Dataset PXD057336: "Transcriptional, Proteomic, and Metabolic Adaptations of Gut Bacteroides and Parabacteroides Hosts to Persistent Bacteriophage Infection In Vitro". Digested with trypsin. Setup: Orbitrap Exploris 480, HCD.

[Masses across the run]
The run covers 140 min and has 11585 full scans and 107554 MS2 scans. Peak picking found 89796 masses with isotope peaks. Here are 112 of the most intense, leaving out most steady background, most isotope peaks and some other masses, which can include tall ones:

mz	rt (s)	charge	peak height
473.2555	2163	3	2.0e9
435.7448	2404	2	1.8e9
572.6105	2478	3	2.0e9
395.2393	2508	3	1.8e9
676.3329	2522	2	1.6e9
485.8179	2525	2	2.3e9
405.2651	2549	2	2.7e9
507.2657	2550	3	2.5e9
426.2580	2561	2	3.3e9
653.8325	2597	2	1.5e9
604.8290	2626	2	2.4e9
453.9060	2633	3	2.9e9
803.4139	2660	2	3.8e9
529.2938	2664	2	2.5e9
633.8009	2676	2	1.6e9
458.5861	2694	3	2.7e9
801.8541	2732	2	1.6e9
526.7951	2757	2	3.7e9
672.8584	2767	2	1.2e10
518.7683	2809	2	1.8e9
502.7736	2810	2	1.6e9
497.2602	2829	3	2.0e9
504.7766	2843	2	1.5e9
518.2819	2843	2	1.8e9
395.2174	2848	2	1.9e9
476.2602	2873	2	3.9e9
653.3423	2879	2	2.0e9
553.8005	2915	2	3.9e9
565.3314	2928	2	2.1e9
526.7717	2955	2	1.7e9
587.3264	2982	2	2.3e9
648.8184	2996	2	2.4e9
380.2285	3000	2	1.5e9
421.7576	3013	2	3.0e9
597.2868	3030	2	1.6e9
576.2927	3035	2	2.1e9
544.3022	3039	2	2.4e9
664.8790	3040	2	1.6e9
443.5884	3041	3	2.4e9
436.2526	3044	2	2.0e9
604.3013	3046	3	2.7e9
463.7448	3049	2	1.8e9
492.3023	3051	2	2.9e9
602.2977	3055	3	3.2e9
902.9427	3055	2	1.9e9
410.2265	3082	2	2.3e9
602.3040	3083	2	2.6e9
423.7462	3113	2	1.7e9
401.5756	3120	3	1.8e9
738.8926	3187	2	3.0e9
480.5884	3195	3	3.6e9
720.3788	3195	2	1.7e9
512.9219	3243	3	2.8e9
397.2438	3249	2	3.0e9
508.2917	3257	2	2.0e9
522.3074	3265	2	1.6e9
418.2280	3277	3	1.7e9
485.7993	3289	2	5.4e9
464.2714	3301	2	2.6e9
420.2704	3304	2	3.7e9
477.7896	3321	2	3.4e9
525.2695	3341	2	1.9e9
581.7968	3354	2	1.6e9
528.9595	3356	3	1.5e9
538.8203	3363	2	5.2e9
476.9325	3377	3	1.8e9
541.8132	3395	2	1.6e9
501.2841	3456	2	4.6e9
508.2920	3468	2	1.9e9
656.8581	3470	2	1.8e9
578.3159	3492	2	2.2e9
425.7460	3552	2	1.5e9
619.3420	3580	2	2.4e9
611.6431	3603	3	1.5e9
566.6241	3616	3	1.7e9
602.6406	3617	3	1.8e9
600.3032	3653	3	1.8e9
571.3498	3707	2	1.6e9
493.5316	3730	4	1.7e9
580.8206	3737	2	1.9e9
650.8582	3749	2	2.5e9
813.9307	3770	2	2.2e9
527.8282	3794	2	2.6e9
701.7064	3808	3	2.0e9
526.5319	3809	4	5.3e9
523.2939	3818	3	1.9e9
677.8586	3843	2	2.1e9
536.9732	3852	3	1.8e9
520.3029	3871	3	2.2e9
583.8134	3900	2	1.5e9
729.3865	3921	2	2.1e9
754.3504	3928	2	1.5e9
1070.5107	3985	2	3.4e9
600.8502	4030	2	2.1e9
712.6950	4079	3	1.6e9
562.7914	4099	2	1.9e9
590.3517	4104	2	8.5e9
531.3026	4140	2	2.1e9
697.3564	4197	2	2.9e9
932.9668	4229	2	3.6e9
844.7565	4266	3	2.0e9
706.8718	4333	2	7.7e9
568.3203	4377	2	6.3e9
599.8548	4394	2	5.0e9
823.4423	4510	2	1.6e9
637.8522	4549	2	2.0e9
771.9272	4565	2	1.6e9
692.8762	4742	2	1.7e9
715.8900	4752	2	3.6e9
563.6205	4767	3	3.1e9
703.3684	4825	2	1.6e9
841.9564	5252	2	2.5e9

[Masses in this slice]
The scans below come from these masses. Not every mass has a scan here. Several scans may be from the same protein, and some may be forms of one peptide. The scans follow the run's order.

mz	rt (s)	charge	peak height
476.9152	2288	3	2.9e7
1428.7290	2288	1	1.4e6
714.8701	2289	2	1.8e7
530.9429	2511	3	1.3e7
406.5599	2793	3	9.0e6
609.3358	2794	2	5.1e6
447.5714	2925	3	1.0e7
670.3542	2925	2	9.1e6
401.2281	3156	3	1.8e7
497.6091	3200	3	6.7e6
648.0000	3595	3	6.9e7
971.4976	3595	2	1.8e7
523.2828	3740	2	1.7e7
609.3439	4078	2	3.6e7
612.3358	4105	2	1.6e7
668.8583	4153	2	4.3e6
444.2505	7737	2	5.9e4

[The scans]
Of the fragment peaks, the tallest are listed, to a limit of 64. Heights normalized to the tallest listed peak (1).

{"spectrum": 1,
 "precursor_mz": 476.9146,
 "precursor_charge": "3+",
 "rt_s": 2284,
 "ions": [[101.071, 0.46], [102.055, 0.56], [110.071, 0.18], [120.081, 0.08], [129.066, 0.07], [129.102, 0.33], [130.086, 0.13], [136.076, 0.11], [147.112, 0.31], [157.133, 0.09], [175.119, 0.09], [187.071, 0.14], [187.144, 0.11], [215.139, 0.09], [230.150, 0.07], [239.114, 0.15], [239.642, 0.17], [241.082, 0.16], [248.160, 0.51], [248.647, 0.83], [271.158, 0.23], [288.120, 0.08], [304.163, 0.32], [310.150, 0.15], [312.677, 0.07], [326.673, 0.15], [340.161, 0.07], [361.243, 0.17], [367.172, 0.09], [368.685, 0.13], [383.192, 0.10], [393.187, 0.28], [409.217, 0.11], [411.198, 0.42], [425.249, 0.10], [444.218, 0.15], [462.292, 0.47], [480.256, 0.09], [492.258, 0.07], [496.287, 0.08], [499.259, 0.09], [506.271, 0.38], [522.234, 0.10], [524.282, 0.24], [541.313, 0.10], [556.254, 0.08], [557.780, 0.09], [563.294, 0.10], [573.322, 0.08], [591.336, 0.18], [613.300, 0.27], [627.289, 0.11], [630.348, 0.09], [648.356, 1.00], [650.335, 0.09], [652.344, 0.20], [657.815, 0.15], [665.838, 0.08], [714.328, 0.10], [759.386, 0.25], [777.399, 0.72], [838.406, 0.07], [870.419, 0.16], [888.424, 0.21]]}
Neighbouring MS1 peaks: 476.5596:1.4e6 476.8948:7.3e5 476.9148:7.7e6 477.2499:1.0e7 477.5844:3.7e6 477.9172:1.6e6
Matched peaks:
147.112,y1 +K
248.160,y2 +T
361.243,y3 +L
462.292,y4 +T
591.336,y5 +E
648.356,y6 +G
777.399,y7 +E
310.150,b3 +ATH
411.198,b4 +T
524.282,b5 +I
652.344,b6 +Q
326.673,b6 2+
838.406,b8 +EG
129.102,y1-H2O
130.086,y1-NH3
230.150,y2-H2O
573.322,y5-H2O
630.348,y6-H2O
759.386,y7-H2O
888.424,y8-NH3
393.187,b4-H2O
506.271,b5-H2O
496.287,a5
187.071,internal EG
187.144,internal TI-CO
215.139,internal TI
239.114,internal TH
288.120,internal GET
340.161,internal THT
480.256,internal HTIQ
101.071,imm Q
102.055,imm E
110.071,imm H
Peptide call: ATHTIQEGETLTK (0.99)
Probably mixed in: RGDIGNTSAM[Oxidation]YAR (3+, m/z 476.56): y1 175.119, y3 409.217, b5 499.259, y4 556.254, b6 613.300, y5 627.289, y6 714.328

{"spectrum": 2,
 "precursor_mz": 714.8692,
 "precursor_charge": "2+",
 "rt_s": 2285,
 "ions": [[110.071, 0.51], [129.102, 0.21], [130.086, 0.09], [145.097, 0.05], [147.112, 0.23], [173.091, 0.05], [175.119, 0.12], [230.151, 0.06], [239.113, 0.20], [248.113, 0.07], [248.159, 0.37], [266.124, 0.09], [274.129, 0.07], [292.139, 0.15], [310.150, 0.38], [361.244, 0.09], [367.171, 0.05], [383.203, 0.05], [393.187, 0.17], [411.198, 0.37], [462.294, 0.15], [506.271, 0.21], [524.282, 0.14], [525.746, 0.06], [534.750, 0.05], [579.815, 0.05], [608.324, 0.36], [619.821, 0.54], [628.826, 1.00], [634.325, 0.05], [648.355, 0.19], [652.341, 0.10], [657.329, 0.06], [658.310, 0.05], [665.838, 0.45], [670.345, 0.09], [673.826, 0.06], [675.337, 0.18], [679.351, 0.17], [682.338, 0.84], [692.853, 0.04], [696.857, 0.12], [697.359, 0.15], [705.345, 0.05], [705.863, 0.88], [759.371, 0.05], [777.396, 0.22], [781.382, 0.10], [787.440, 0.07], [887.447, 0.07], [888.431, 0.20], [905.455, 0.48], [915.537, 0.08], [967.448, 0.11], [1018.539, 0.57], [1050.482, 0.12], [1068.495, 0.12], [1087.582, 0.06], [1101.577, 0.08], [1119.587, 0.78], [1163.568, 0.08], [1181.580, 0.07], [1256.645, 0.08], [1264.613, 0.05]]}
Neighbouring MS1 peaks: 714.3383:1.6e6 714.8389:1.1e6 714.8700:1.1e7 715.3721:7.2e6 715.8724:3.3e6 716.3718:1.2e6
Same neutral mass as scan 1, at another charge and at about the same time. The peaks in common include scan 1's b5, b6, y1, y2, y3, y4, y6 and y7.
Matched peaks:
147.112,y1 +K
248.159,y2 +T
361.244,y3 +L
462.294,y4 +T
648.355,y6 +GE
777.396,y7 +E
905.455,y8 +Q
1018.539,y9 +I
1119.587,y10 +T
1256.645,y11 +H
628.826,y11 2+
679.351,y12 2+ +T
173.091,b2 +AT
310.150,b3 +H
411.198,b4 +T
524.282,b5 +I
652.341,b6 +Q
781.382,b7 +E
967.448,b9 +GE
1068.495,b10 +T
534.750,b10 2+
1181.580,b11 +L
129.102,y1-H2O
130.086,y1-NH3
230.151,y2-H2O
887.447,y8-H2O
888.431,y8-NH3
1101.577,y10-H2O
619.821,y11-H2O 2+
670.345,y12-H2O 2+
292.139,b3-H2O
393.187,b4-H2O
506.271,b5-H2O
634.325,b6-H2O
1050.482,b10-H2O
525.746,b10-H2O 2+
1163.568,b11-H2O
1264.613,b12-H2O
145.097,a2
383.203,a4
705.863,prec-H2O 2+
239.113,internal TH
110.071,imm H
Peptide call: ATHTIQEGETLTK (0.99)

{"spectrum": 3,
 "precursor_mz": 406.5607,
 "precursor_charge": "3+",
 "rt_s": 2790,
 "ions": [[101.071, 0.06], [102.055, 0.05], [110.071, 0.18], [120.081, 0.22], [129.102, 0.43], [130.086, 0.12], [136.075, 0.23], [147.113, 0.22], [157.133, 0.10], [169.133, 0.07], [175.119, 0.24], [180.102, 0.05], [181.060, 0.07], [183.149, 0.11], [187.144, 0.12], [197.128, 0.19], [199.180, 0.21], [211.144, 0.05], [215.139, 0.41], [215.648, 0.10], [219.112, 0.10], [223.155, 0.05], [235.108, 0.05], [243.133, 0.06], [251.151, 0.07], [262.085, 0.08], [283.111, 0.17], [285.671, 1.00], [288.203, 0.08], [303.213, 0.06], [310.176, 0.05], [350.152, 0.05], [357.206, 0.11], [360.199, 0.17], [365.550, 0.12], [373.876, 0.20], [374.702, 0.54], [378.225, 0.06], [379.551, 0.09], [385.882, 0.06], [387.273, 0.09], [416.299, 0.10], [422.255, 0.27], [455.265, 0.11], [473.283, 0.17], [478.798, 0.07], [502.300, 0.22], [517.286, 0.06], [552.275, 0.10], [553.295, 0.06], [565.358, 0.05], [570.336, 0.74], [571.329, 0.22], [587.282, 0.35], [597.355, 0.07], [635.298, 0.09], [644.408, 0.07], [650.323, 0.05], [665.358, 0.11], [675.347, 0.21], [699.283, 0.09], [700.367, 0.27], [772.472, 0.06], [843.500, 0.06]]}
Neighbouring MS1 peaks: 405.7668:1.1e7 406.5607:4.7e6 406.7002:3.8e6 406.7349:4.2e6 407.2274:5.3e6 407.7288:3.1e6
Matched peaks:
175.119,y1 +R
303.213,y2 +K
416.299,y3 +I
644.408,y5 +DI
772.472,y6 +Q
843.500,y7 +A
422.255,y7 2+
478.798,y8 2+ +I
262.085,b2 +NM[Oxidation]
378.225,y6-NH3 2+
101.071,imm Q
Peptide call: NM[Oxidation]IAQDIIKR (0.90)

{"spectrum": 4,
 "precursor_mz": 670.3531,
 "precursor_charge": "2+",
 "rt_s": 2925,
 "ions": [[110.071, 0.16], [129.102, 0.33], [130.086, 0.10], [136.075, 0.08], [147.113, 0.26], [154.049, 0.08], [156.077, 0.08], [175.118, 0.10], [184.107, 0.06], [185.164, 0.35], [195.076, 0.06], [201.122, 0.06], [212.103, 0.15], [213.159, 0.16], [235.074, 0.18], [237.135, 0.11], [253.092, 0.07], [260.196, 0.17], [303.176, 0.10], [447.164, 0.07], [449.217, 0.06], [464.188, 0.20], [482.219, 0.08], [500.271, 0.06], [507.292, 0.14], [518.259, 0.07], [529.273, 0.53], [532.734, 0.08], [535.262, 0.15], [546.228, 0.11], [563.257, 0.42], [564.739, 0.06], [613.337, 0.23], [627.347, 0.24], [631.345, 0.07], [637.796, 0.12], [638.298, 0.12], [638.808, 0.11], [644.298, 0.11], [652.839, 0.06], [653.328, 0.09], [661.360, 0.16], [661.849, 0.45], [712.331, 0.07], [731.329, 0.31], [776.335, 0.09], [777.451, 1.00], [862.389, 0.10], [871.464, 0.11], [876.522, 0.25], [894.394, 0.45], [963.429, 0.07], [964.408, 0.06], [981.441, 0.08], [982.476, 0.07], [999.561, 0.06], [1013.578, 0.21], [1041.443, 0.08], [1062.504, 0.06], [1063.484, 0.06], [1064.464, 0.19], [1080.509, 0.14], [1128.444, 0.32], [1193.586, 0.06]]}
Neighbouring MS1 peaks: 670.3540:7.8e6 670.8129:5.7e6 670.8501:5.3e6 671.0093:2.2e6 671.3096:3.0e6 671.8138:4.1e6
Matched peaks:
147.113,y1 +K
260.196,y2 +I
777.451,y7
876.522,y8 +V
1013.578,y9 +H
507.292,y9 2+
613.337,y11 2+ +PD
212.103,b2 +NP
464.188,b4 +DH
563.257,b5 +V
981.441,b9
1080.509,b10 +V
1193.586,b11 +I
129.102,y1-H2O
130.086,y1-NH3
195.076,b2-NH3
447.164,b4-NH3
546.228,b5-NH3
862.389,b8-H2O
963.429,b9-H2O
964.408,b9-NH3
482.219,b9-H2O 2+
1062.504,b10-H2O
1063.484,b10-NH3
184.107,a2
535.262,a5
201.122,internal TV
237.135,internal HV
253.092,internal DH
449.217,internal PDHV
518.259,internal PYGTV
631.345,internal PYGTVI
110.071,imm H
136.075,imm Y
Peptide call: NPDHVPYGTVIK (0.99)
Probably mixed in: VLSM[Oxidation]YSDPEQR (2+, m/z 670.81): y1 175.118, b2 213.159, y2 303.176, y4 529.273, y5 644.298, y6 731.329, y7 894.394

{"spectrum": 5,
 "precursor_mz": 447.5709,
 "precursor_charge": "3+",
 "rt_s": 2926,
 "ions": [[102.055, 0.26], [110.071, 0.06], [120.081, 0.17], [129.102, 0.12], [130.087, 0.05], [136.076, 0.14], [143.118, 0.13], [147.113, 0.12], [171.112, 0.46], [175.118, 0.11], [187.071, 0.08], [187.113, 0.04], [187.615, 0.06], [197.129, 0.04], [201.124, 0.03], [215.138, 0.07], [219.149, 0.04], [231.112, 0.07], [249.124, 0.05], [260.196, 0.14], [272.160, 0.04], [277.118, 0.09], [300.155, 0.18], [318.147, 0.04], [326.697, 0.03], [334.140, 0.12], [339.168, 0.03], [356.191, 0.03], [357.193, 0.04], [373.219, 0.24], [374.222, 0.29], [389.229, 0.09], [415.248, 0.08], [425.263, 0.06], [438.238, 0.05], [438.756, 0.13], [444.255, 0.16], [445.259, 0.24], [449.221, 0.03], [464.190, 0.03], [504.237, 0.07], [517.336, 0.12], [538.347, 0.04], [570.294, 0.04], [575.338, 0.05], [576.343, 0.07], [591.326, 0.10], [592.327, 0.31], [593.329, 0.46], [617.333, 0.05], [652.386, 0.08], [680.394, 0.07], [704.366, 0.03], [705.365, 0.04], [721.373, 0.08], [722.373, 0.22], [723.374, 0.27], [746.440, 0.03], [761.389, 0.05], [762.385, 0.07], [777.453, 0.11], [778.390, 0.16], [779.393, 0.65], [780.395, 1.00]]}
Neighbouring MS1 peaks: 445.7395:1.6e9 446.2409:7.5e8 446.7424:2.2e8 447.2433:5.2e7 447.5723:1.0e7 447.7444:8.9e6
Matched peaks:
147.113,y1 +K
260.196,y2 +I
517.336,y5 +GTV
680.394,y6 +Y
777.453,y7 +P
389.229,y7 2+
438.756,y8 2+ +V
464.190,b4
129.102,y1-H2O
130.087,y1-NH3
110.071,imm H
136.076,imm Y
Peptide call: NPDHVPYGTVIK via the M+1 peak (0.85); alternatively something else (0.15)

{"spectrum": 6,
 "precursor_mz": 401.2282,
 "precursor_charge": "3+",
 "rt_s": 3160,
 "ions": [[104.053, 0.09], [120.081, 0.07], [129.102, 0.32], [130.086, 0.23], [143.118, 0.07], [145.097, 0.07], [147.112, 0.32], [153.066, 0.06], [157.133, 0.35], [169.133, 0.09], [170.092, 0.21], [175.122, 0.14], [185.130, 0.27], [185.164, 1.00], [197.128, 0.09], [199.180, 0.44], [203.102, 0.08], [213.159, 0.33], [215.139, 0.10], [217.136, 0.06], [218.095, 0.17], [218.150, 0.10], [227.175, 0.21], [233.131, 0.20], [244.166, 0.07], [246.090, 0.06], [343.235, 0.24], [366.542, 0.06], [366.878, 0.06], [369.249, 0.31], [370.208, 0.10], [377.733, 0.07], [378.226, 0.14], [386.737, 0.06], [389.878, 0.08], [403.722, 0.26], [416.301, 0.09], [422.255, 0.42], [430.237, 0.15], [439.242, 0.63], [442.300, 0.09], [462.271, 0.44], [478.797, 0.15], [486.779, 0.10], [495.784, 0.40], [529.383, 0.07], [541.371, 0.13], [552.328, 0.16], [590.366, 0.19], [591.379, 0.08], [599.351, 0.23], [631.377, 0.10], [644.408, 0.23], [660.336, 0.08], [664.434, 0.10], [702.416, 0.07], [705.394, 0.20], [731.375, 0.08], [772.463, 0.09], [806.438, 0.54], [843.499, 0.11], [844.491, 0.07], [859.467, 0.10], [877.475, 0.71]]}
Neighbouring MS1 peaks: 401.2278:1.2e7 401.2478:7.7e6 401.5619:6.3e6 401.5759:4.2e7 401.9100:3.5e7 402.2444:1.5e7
Relative to scan 3, the neutral mass is about 16.00 Da lighter. Recurring here: that scan's y1, y3, y5, y6, y7, y7 2+ and y8 2+. Moved by the same mass: that scan's b2 to 246.090.
Matched peaks:
175.122,y1 +R
416.301,y3 +IK
529.383,y4 +I
644.408,y5 +D
772.463,y6 +Q
386.737,y6 2+
843.499,y7 +A
422.255,y7 2+
478.797,y8 2+ +I
246.090,b2 +NM
377.733,y6-H2O 2+
378.226,y6-NH3 2+
218.095,a2
104.053,imm M
Peptide call: NMIAQDIIKR (0.99)
Probably mixed in: VLIATDKPFAK (3+, m/z 401.58): y1 147.112, b2 213.159, y2 218.150, y4 462.271, y5 590.366, y6 705.394, y7 806.438, y8 877.475

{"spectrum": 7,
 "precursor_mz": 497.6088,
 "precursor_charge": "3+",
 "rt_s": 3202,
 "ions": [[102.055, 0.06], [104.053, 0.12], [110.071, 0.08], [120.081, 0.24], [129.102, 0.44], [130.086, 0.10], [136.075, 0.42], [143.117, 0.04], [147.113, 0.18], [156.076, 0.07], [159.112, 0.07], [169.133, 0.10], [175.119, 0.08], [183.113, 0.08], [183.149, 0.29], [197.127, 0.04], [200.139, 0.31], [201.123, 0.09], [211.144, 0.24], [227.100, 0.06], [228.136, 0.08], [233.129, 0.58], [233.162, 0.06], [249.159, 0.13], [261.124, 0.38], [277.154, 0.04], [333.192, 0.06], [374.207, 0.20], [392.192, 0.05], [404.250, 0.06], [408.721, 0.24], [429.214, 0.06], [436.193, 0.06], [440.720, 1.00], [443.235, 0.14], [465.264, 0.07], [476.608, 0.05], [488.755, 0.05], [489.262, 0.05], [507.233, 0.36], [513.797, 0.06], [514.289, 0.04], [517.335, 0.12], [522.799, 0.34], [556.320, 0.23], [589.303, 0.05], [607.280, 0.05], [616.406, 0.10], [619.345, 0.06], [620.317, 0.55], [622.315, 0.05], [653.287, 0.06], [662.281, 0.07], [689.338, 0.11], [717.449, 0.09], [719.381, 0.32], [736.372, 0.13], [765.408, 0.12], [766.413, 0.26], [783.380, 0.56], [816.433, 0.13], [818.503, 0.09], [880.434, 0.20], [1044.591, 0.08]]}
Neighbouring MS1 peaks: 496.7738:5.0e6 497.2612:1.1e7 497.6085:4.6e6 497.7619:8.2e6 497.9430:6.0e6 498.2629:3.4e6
Matched peaks:
147.113,y1 +K
404.250,y3 +KE
517.335,y4 +I
616.406,y5 +V
717.449,y6 +T
818.503,y7 +T
1044.591,y9 +PE
522.799,y9 2+
261.124,b2 +M[Oxidation]L
129.102,y1-H2O
130.086,y1-NH3
465.264,y8-H2O 2+
513.797,y9-H2O 2+
514.289,y9-NH3 2+
197.127,b2-CH4SO
429.214,b4-H2O
233.129,a2
102.055,imm E
104.053,imm M
Peptide call: M[Oxidation]LSVPETTVIKEK (0.99)
Probably mixed in: LPYLANM[Oxidation]R (2+, m/z 497.26): y1 175.119, b2 211.144, b3 374.207, y4 507.233, y5 620.317, y6 783.380, y7 880.434

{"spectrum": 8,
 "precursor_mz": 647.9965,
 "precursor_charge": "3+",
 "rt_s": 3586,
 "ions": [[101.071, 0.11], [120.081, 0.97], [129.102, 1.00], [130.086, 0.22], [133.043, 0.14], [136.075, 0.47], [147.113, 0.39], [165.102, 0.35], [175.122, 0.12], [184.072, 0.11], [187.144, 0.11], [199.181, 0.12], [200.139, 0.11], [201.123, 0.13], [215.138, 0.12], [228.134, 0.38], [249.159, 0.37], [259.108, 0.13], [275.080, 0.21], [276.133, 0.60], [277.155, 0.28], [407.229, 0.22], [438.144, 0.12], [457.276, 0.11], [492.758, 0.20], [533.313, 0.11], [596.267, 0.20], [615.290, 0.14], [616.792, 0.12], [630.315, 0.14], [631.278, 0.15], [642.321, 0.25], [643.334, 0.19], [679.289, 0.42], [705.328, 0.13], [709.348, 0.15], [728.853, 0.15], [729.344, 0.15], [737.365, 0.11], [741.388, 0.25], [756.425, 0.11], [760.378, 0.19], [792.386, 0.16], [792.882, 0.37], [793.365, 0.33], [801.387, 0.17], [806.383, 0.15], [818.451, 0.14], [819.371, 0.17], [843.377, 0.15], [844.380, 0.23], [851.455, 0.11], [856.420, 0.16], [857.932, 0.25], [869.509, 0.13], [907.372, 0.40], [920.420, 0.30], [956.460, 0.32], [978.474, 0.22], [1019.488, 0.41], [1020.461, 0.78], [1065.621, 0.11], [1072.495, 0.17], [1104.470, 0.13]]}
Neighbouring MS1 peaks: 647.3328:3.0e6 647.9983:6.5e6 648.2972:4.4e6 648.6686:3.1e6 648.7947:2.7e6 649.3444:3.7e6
Matched peaks:
147.113,y1 +K
760.378,y7
1104.470,y10 +DDN
616.792,y11 2+ +K
737.365,y13 2+ +QL
801.387,y14 2+ +Q
857.932,y15 2+ +I
228.134,b3 +GGI
129.102,y1-H2O
130.086,y1-NH3
201.123,y2-NH3
856.420,y8-H2O
728.853,y13-NH3 2+
792.386,y14-H2O 2+
792.882,y14-NH3 2+
200.139,a3
642.321,prec-NH3 3+
101.071,imm Q
Peptide call: GGIIQQLKDDNDLNEAAK (0.90)
Probably mixed in: C[Carbamidomethyl]NYFIDGYNK (2+, m/z 647.28): b2 275.080, b3 438.144, y5 596.267, y6 709.348, y8 1019.488

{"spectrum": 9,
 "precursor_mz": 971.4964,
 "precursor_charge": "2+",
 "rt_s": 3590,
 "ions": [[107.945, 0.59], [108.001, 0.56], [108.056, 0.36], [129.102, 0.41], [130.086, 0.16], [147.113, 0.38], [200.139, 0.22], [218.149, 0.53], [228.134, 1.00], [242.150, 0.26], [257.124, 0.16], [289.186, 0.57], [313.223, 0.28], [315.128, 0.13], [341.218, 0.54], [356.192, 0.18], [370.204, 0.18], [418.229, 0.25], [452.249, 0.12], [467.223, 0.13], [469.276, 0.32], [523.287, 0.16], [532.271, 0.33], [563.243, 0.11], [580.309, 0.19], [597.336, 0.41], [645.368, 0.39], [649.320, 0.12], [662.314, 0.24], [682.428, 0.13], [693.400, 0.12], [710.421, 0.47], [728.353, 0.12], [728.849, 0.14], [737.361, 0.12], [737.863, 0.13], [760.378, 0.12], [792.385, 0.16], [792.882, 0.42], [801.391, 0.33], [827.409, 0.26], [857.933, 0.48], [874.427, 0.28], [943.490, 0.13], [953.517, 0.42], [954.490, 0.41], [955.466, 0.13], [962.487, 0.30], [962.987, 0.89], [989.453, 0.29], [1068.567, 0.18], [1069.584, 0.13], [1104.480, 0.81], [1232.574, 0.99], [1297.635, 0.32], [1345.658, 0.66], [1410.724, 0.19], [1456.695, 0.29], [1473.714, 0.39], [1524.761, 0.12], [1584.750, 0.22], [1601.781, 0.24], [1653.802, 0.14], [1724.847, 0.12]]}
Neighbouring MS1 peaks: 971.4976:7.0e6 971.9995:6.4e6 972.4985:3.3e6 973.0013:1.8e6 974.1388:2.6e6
The same neutral mass as scan 8, in a different charge state and at about the same time. The peaks in common include scan 8's b3, y1, y7, y10, y13 2+, y14 2+ and y15 2+.
Matched peaks:
147.113,y1 +K
218.149,y2 +A
289.186,y3 +A
418.229,y4 +E
532.271,y5 +N
760.378,y7 +DL
874.427,y8 +N
989.453,y9 +D
1104.480,y10 +D
1232.574,y11 +K
1345.658,y12 +L
1473.714,y13 +Q
737.361,y13 2+
1601.781,y14 +Q
801.391,y14 2+
857.933,y15 2+ +I
228.134,b3 +GGI
341.218,b4 +I
469.276,b5 +Q
597.336,b6 +Q
710.421,b7 +L
1068.567,b10 +KDD
1297.635,b12 +ND
649.320,b12 2+
1410.724,b13 +L
1524.761,b14 +N
1653.802,b15 +E
827.409,b15 2+
1724.847,b16 +A
129.102,y1-H2O
130.086,y1-NH3
1456.695,y13-NH3
728.353,y13-H2O 2+
728.849,y13-NH3 2+
1584.750,y14-NH3
792.385,y14-H2O 2+
792.882,y14-NH3 2+
452.249,b5-NH3
580.309,b6-NH3
200.139,a3
313.223,a4
682.428,a7
962.487,prec-H2O 2+
962.987,prec-NH3 2+
242.150,internal IQ
257.124,internal QQ
315.128,internal NEA
737.863,y13 2+ M+1
Peptide call: GGIIQQLKDDNDLNEAAK (0.99)

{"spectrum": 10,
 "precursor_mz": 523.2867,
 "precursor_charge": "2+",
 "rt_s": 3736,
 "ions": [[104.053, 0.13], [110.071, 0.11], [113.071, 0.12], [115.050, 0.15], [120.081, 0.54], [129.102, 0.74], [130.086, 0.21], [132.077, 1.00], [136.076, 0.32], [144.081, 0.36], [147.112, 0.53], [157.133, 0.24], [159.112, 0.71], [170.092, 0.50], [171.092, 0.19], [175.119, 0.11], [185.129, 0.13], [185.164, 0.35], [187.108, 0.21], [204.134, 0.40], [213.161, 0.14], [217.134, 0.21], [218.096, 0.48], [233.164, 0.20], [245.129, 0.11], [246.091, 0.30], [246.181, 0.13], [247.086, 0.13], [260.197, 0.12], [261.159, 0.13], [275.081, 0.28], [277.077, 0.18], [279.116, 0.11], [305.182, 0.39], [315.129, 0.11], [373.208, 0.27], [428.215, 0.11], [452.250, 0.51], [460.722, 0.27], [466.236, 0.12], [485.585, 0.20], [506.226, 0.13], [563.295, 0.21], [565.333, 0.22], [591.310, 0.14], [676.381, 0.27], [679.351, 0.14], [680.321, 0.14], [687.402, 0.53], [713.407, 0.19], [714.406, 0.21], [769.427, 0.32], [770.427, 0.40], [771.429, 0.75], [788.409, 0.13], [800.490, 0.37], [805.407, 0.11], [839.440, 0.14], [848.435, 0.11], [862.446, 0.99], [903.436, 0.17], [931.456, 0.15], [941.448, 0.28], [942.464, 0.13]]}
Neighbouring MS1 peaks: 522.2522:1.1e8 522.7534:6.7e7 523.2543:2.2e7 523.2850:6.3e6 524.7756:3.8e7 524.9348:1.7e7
Against scan 6, the neutral mass is about 156.10 Da lighter. Shared peaks include scan 6's b2. Shifted by that mass: that scan's y3 to 260.197 (y2 here), y7 to 687.402 (y6 here).
Matched peaks:
147.112,y1 +K
260.197,y2 +I
687.402,y6
800.490,y7 +I
246.091,b2 +NM
129.102,y1-H2O
130.086,y1-NH3
218.096,a2
104.053,imm M
Peptide call: NMIAQDIIK (0.90)
Probably mixed in: NC[Carbamidomethyl]GFIFTGK (2+, m/z 522.25): y2 204.134, b2 275.081, y3 305.182, y4 452.250, y5 565.333, y7 769.427

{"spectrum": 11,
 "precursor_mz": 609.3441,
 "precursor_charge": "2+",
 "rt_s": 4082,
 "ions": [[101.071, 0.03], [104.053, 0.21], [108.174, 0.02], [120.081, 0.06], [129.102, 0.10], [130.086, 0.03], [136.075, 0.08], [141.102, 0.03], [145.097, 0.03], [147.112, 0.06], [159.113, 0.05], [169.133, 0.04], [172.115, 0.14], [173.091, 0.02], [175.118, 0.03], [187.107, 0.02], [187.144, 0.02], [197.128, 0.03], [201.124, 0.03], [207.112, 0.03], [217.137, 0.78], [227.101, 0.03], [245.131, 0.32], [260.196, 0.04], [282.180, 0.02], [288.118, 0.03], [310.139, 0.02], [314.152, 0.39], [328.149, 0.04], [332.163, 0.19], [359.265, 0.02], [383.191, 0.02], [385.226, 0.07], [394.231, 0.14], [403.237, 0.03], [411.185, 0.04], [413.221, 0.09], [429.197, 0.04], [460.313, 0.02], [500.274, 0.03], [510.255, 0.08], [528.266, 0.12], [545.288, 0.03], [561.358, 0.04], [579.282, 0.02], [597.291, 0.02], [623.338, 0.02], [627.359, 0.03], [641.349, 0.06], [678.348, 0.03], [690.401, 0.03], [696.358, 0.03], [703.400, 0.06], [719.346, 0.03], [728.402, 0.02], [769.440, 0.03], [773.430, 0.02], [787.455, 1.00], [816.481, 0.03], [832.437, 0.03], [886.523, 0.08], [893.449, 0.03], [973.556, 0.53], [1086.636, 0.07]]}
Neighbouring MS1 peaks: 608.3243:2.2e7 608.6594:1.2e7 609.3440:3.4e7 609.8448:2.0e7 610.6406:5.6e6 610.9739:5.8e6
Matched peaks:
147.112,y1 +K
260.196,y2 +I
359.265,y3 +V
460.313,y4 +T
561.358,y5 +T
690.401,y6 +E
787.455,y7 +P
394.231,y7 2+
886.523,y8 +V
973.556,y9 +S
1086.636,y10 +L
245.131,b2 +ML
332.163,b3 +S
129.102,y1-H2O
130.086,y1-NH3
769.440,y7-H2O
385.226,y7-H2O 2+
314.152,b3-H2O
413.221,b4-H2O
217.137,a2
159.113,internal SV-CO
169.133,internal VP-CO
187.107,internal SV
197.128,internal VP
201.124,internal LS
227.101,internal PE
310.139,internal PET-H2O
328.149,internal PET
429.197,internal PETT
528.266,internal PETTV
641.349,internal PETTVI
104.053,imm M
Peptide call: MLSVPETTVIK (0.99)

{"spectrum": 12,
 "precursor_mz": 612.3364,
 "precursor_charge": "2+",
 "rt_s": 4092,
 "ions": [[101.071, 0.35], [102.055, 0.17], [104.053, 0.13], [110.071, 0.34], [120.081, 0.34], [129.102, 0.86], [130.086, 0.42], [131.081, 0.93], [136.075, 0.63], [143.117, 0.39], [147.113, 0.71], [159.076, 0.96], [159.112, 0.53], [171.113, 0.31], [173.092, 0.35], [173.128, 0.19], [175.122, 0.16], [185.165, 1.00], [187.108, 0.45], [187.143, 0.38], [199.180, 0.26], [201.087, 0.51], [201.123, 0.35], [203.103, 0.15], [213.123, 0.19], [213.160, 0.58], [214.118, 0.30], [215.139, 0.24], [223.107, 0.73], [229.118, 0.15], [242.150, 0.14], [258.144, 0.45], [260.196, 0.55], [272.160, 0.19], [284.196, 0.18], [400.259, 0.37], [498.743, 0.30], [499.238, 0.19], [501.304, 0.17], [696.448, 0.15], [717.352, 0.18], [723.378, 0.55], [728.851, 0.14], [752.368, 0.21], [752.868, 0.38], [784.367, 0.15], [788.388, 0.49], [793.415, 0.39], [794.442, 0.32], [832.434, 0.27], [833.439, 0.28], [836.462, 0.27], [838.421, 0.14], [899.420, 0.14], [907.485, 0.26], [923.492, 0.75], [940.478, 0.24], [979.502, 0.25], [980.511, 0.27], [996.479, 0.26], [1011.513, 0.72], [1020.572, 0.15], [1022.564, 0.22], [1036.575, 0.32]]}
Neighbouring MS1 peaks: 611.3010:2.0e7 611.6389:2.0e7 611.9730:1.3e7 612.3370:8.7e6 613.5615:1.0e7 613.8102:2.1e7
Matched peaks:
147.113,y1 +K
400.259,y4 +PVG
501.304,y5 +T
793.415,y7 +YE
940.478,y8 +F
1011.513,y9 +A
213.160,b2 +IV
284.196,b3 +A
723.378,b6 +FYE
129.102,y1-H2O
130.086,y1-NH3
187.108,y2-NH3
242.150,y5-H2O 2+
185.165,a2
102.055,imm E
120.081,imm F
136.075,imm Y
Peptide call: IVAFYETPVGK (0.99)

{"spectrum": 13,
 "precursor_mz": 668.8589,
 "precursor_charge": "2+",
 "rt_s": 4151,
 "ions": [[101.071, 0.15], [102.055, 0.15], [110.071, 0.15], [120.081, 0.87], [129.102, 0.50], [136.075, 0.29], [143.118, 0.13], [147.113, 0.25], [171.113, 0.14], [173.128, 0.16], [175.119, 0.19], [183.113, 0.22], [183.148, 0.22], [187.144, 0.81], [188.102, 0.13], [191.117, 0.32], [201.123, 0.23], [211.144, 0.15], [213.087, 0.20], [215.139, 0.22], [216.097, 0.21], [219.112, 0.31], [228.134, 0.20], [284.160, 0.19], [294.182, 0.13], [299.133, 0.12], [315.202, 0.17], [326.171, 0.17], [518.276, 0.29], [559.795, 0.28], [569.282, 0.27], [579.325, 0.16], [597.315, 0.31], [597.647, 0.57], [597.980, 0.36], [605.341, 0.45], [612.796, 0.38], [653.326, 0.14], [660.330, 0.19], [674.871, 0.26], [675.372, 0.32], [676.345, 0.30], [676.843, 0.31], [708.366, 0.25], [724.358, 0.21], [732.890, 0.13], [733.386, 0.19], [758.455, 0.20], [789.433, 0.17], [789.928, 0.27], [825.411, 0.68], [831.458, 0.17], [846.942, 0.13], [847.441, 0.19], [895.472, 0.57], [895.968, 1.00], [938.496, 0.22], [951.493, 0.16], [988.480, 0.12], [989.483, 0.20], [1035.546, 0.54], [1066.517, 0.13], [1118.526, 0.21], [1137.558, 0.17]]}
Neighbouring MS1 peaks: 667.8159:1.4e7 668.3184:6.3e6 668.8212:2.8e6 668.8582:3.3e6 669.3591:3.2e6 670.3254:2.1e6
Matched peaks:
147.113,y1 +K
653.326,y6
724.358,y7 +A
825.411,y8 +T
938.496,y9 +L
1035.546,y10 +P
518.276,y10 2+
201.123,b2 +LS
129.102,y1-H2O
559.795,y11-H2O 2+
183.113,b2-H2O
284.160,b3-H2O
173.128,a2
120.081,imm F
Peptide call: LSTPLTAAFNSSK (0.99)

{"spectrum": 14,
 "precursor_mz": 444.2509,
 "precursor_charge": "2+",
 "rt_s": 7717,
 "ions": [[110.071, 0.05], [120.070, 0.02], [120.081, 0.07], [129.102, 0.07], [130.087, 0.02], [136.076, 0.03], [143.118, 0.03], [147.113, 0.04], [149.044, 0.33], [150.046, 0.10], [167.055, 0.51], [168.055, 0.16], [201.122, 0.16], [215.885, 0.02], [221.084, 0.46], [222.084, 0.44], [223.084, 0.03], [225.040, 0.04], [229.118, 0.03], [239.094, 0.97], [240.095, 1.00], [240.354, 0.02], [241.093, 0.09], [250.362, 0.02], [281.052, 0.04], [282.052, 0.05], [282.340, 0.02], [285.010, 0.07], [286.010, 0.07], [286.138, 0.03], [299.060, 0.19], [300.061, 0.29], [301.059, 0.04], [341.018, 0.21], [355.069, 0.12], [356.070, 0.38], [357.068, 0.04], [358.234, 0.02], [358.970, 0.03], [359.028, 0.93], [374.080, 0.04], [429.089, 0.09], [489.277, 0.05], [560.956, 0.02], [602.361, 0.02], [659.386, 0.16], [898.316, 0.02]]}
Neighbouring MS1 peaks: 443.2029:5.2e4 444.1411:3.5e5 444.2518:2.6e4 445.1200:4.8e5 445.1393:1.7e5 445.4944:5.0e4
Matched peaks: none made
Peptide call: unknown

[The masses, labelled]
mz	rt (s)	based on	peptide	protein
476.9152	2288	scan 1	ATHTIQEGETLTK	LysM domain protein (A0A139KQK8)
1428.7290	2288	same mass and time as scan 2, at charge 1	ATHTIQEGETLTK	LysM domain protein (A0A139KQK8)
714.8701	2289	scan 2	ATHTIQEGETLTK	LysM domain protein (A0A139KQK8)
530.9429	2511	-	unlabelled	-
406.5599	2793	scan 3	NM[Oxidation]IAQDIIKR	PDZ domain-containing protein (A0A4Q5HKF6)
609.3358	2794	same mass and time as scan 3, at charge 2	NM[Oxidation]IAQDIIKR	PDZ domain-containing protein (A0A4Q5HKF6)
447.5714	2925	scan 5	NPDHVPYGTVIK via the M+1 peak	LysM domain protein (A0A139KQK8)
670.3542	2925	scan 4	NPDHVPYGTVIK	LysM domain protein (A0A139KQK8)
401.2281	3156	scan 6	NMIAQDIIKR	PDZ domain-containing protein (A0A4Q5HKF6)
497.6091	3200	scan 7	M[Oxidation]LSVPETTVIKEK	PDZ domain-containing protein (A0A4Q5HKF6)
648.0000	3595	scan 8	GGIIQQLKDDNDLNEAAK	PDZ domain-containing protein (A0A4Q5HKF6)
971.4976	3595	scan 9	GGIIQQLKDDNDLNEAAK	PDZ domain-containing protein (A0A4Q5HKF6)
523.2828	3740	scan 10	NMIAQDIIK	PDZ domain-containing protein (A0A4Q5HKF6)
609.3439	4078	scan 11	MLSVPETTVIK	PDZ domain-containing protein (A0A4Q5HKF6)
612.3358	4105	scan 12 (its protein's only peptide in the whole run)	IVAFYETPVGK	DUF2059 domain-containing protein (A0A6N2WSK6) (rests on one peptide)
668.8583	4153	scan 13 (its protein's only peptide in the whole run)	LSTPLTAAFNSSK	Uncharacterized protein (A0AAQ0RTI6) (rests on one peptide)
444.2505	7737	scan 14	unlabelled	-

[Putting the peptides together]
- Scans 1, 2, 4 and 5: 2 peptides of LysM domain protein (HMPREF2531_04930, A0A139KQK8, Bacteroides intestinalis). These scans cover residues 416-428 and 453-464 of its 471 residues.
- Scans 3, 6, 7, 8, 9, 10 and 11: 5 peptides of PDZ domain-containing protein (EAJ06_00575, A0A4Q5HKF6, Bacteroides intestinalis). These scans cover residues 506-515, 521-538 and 549-561 of its 585 residues.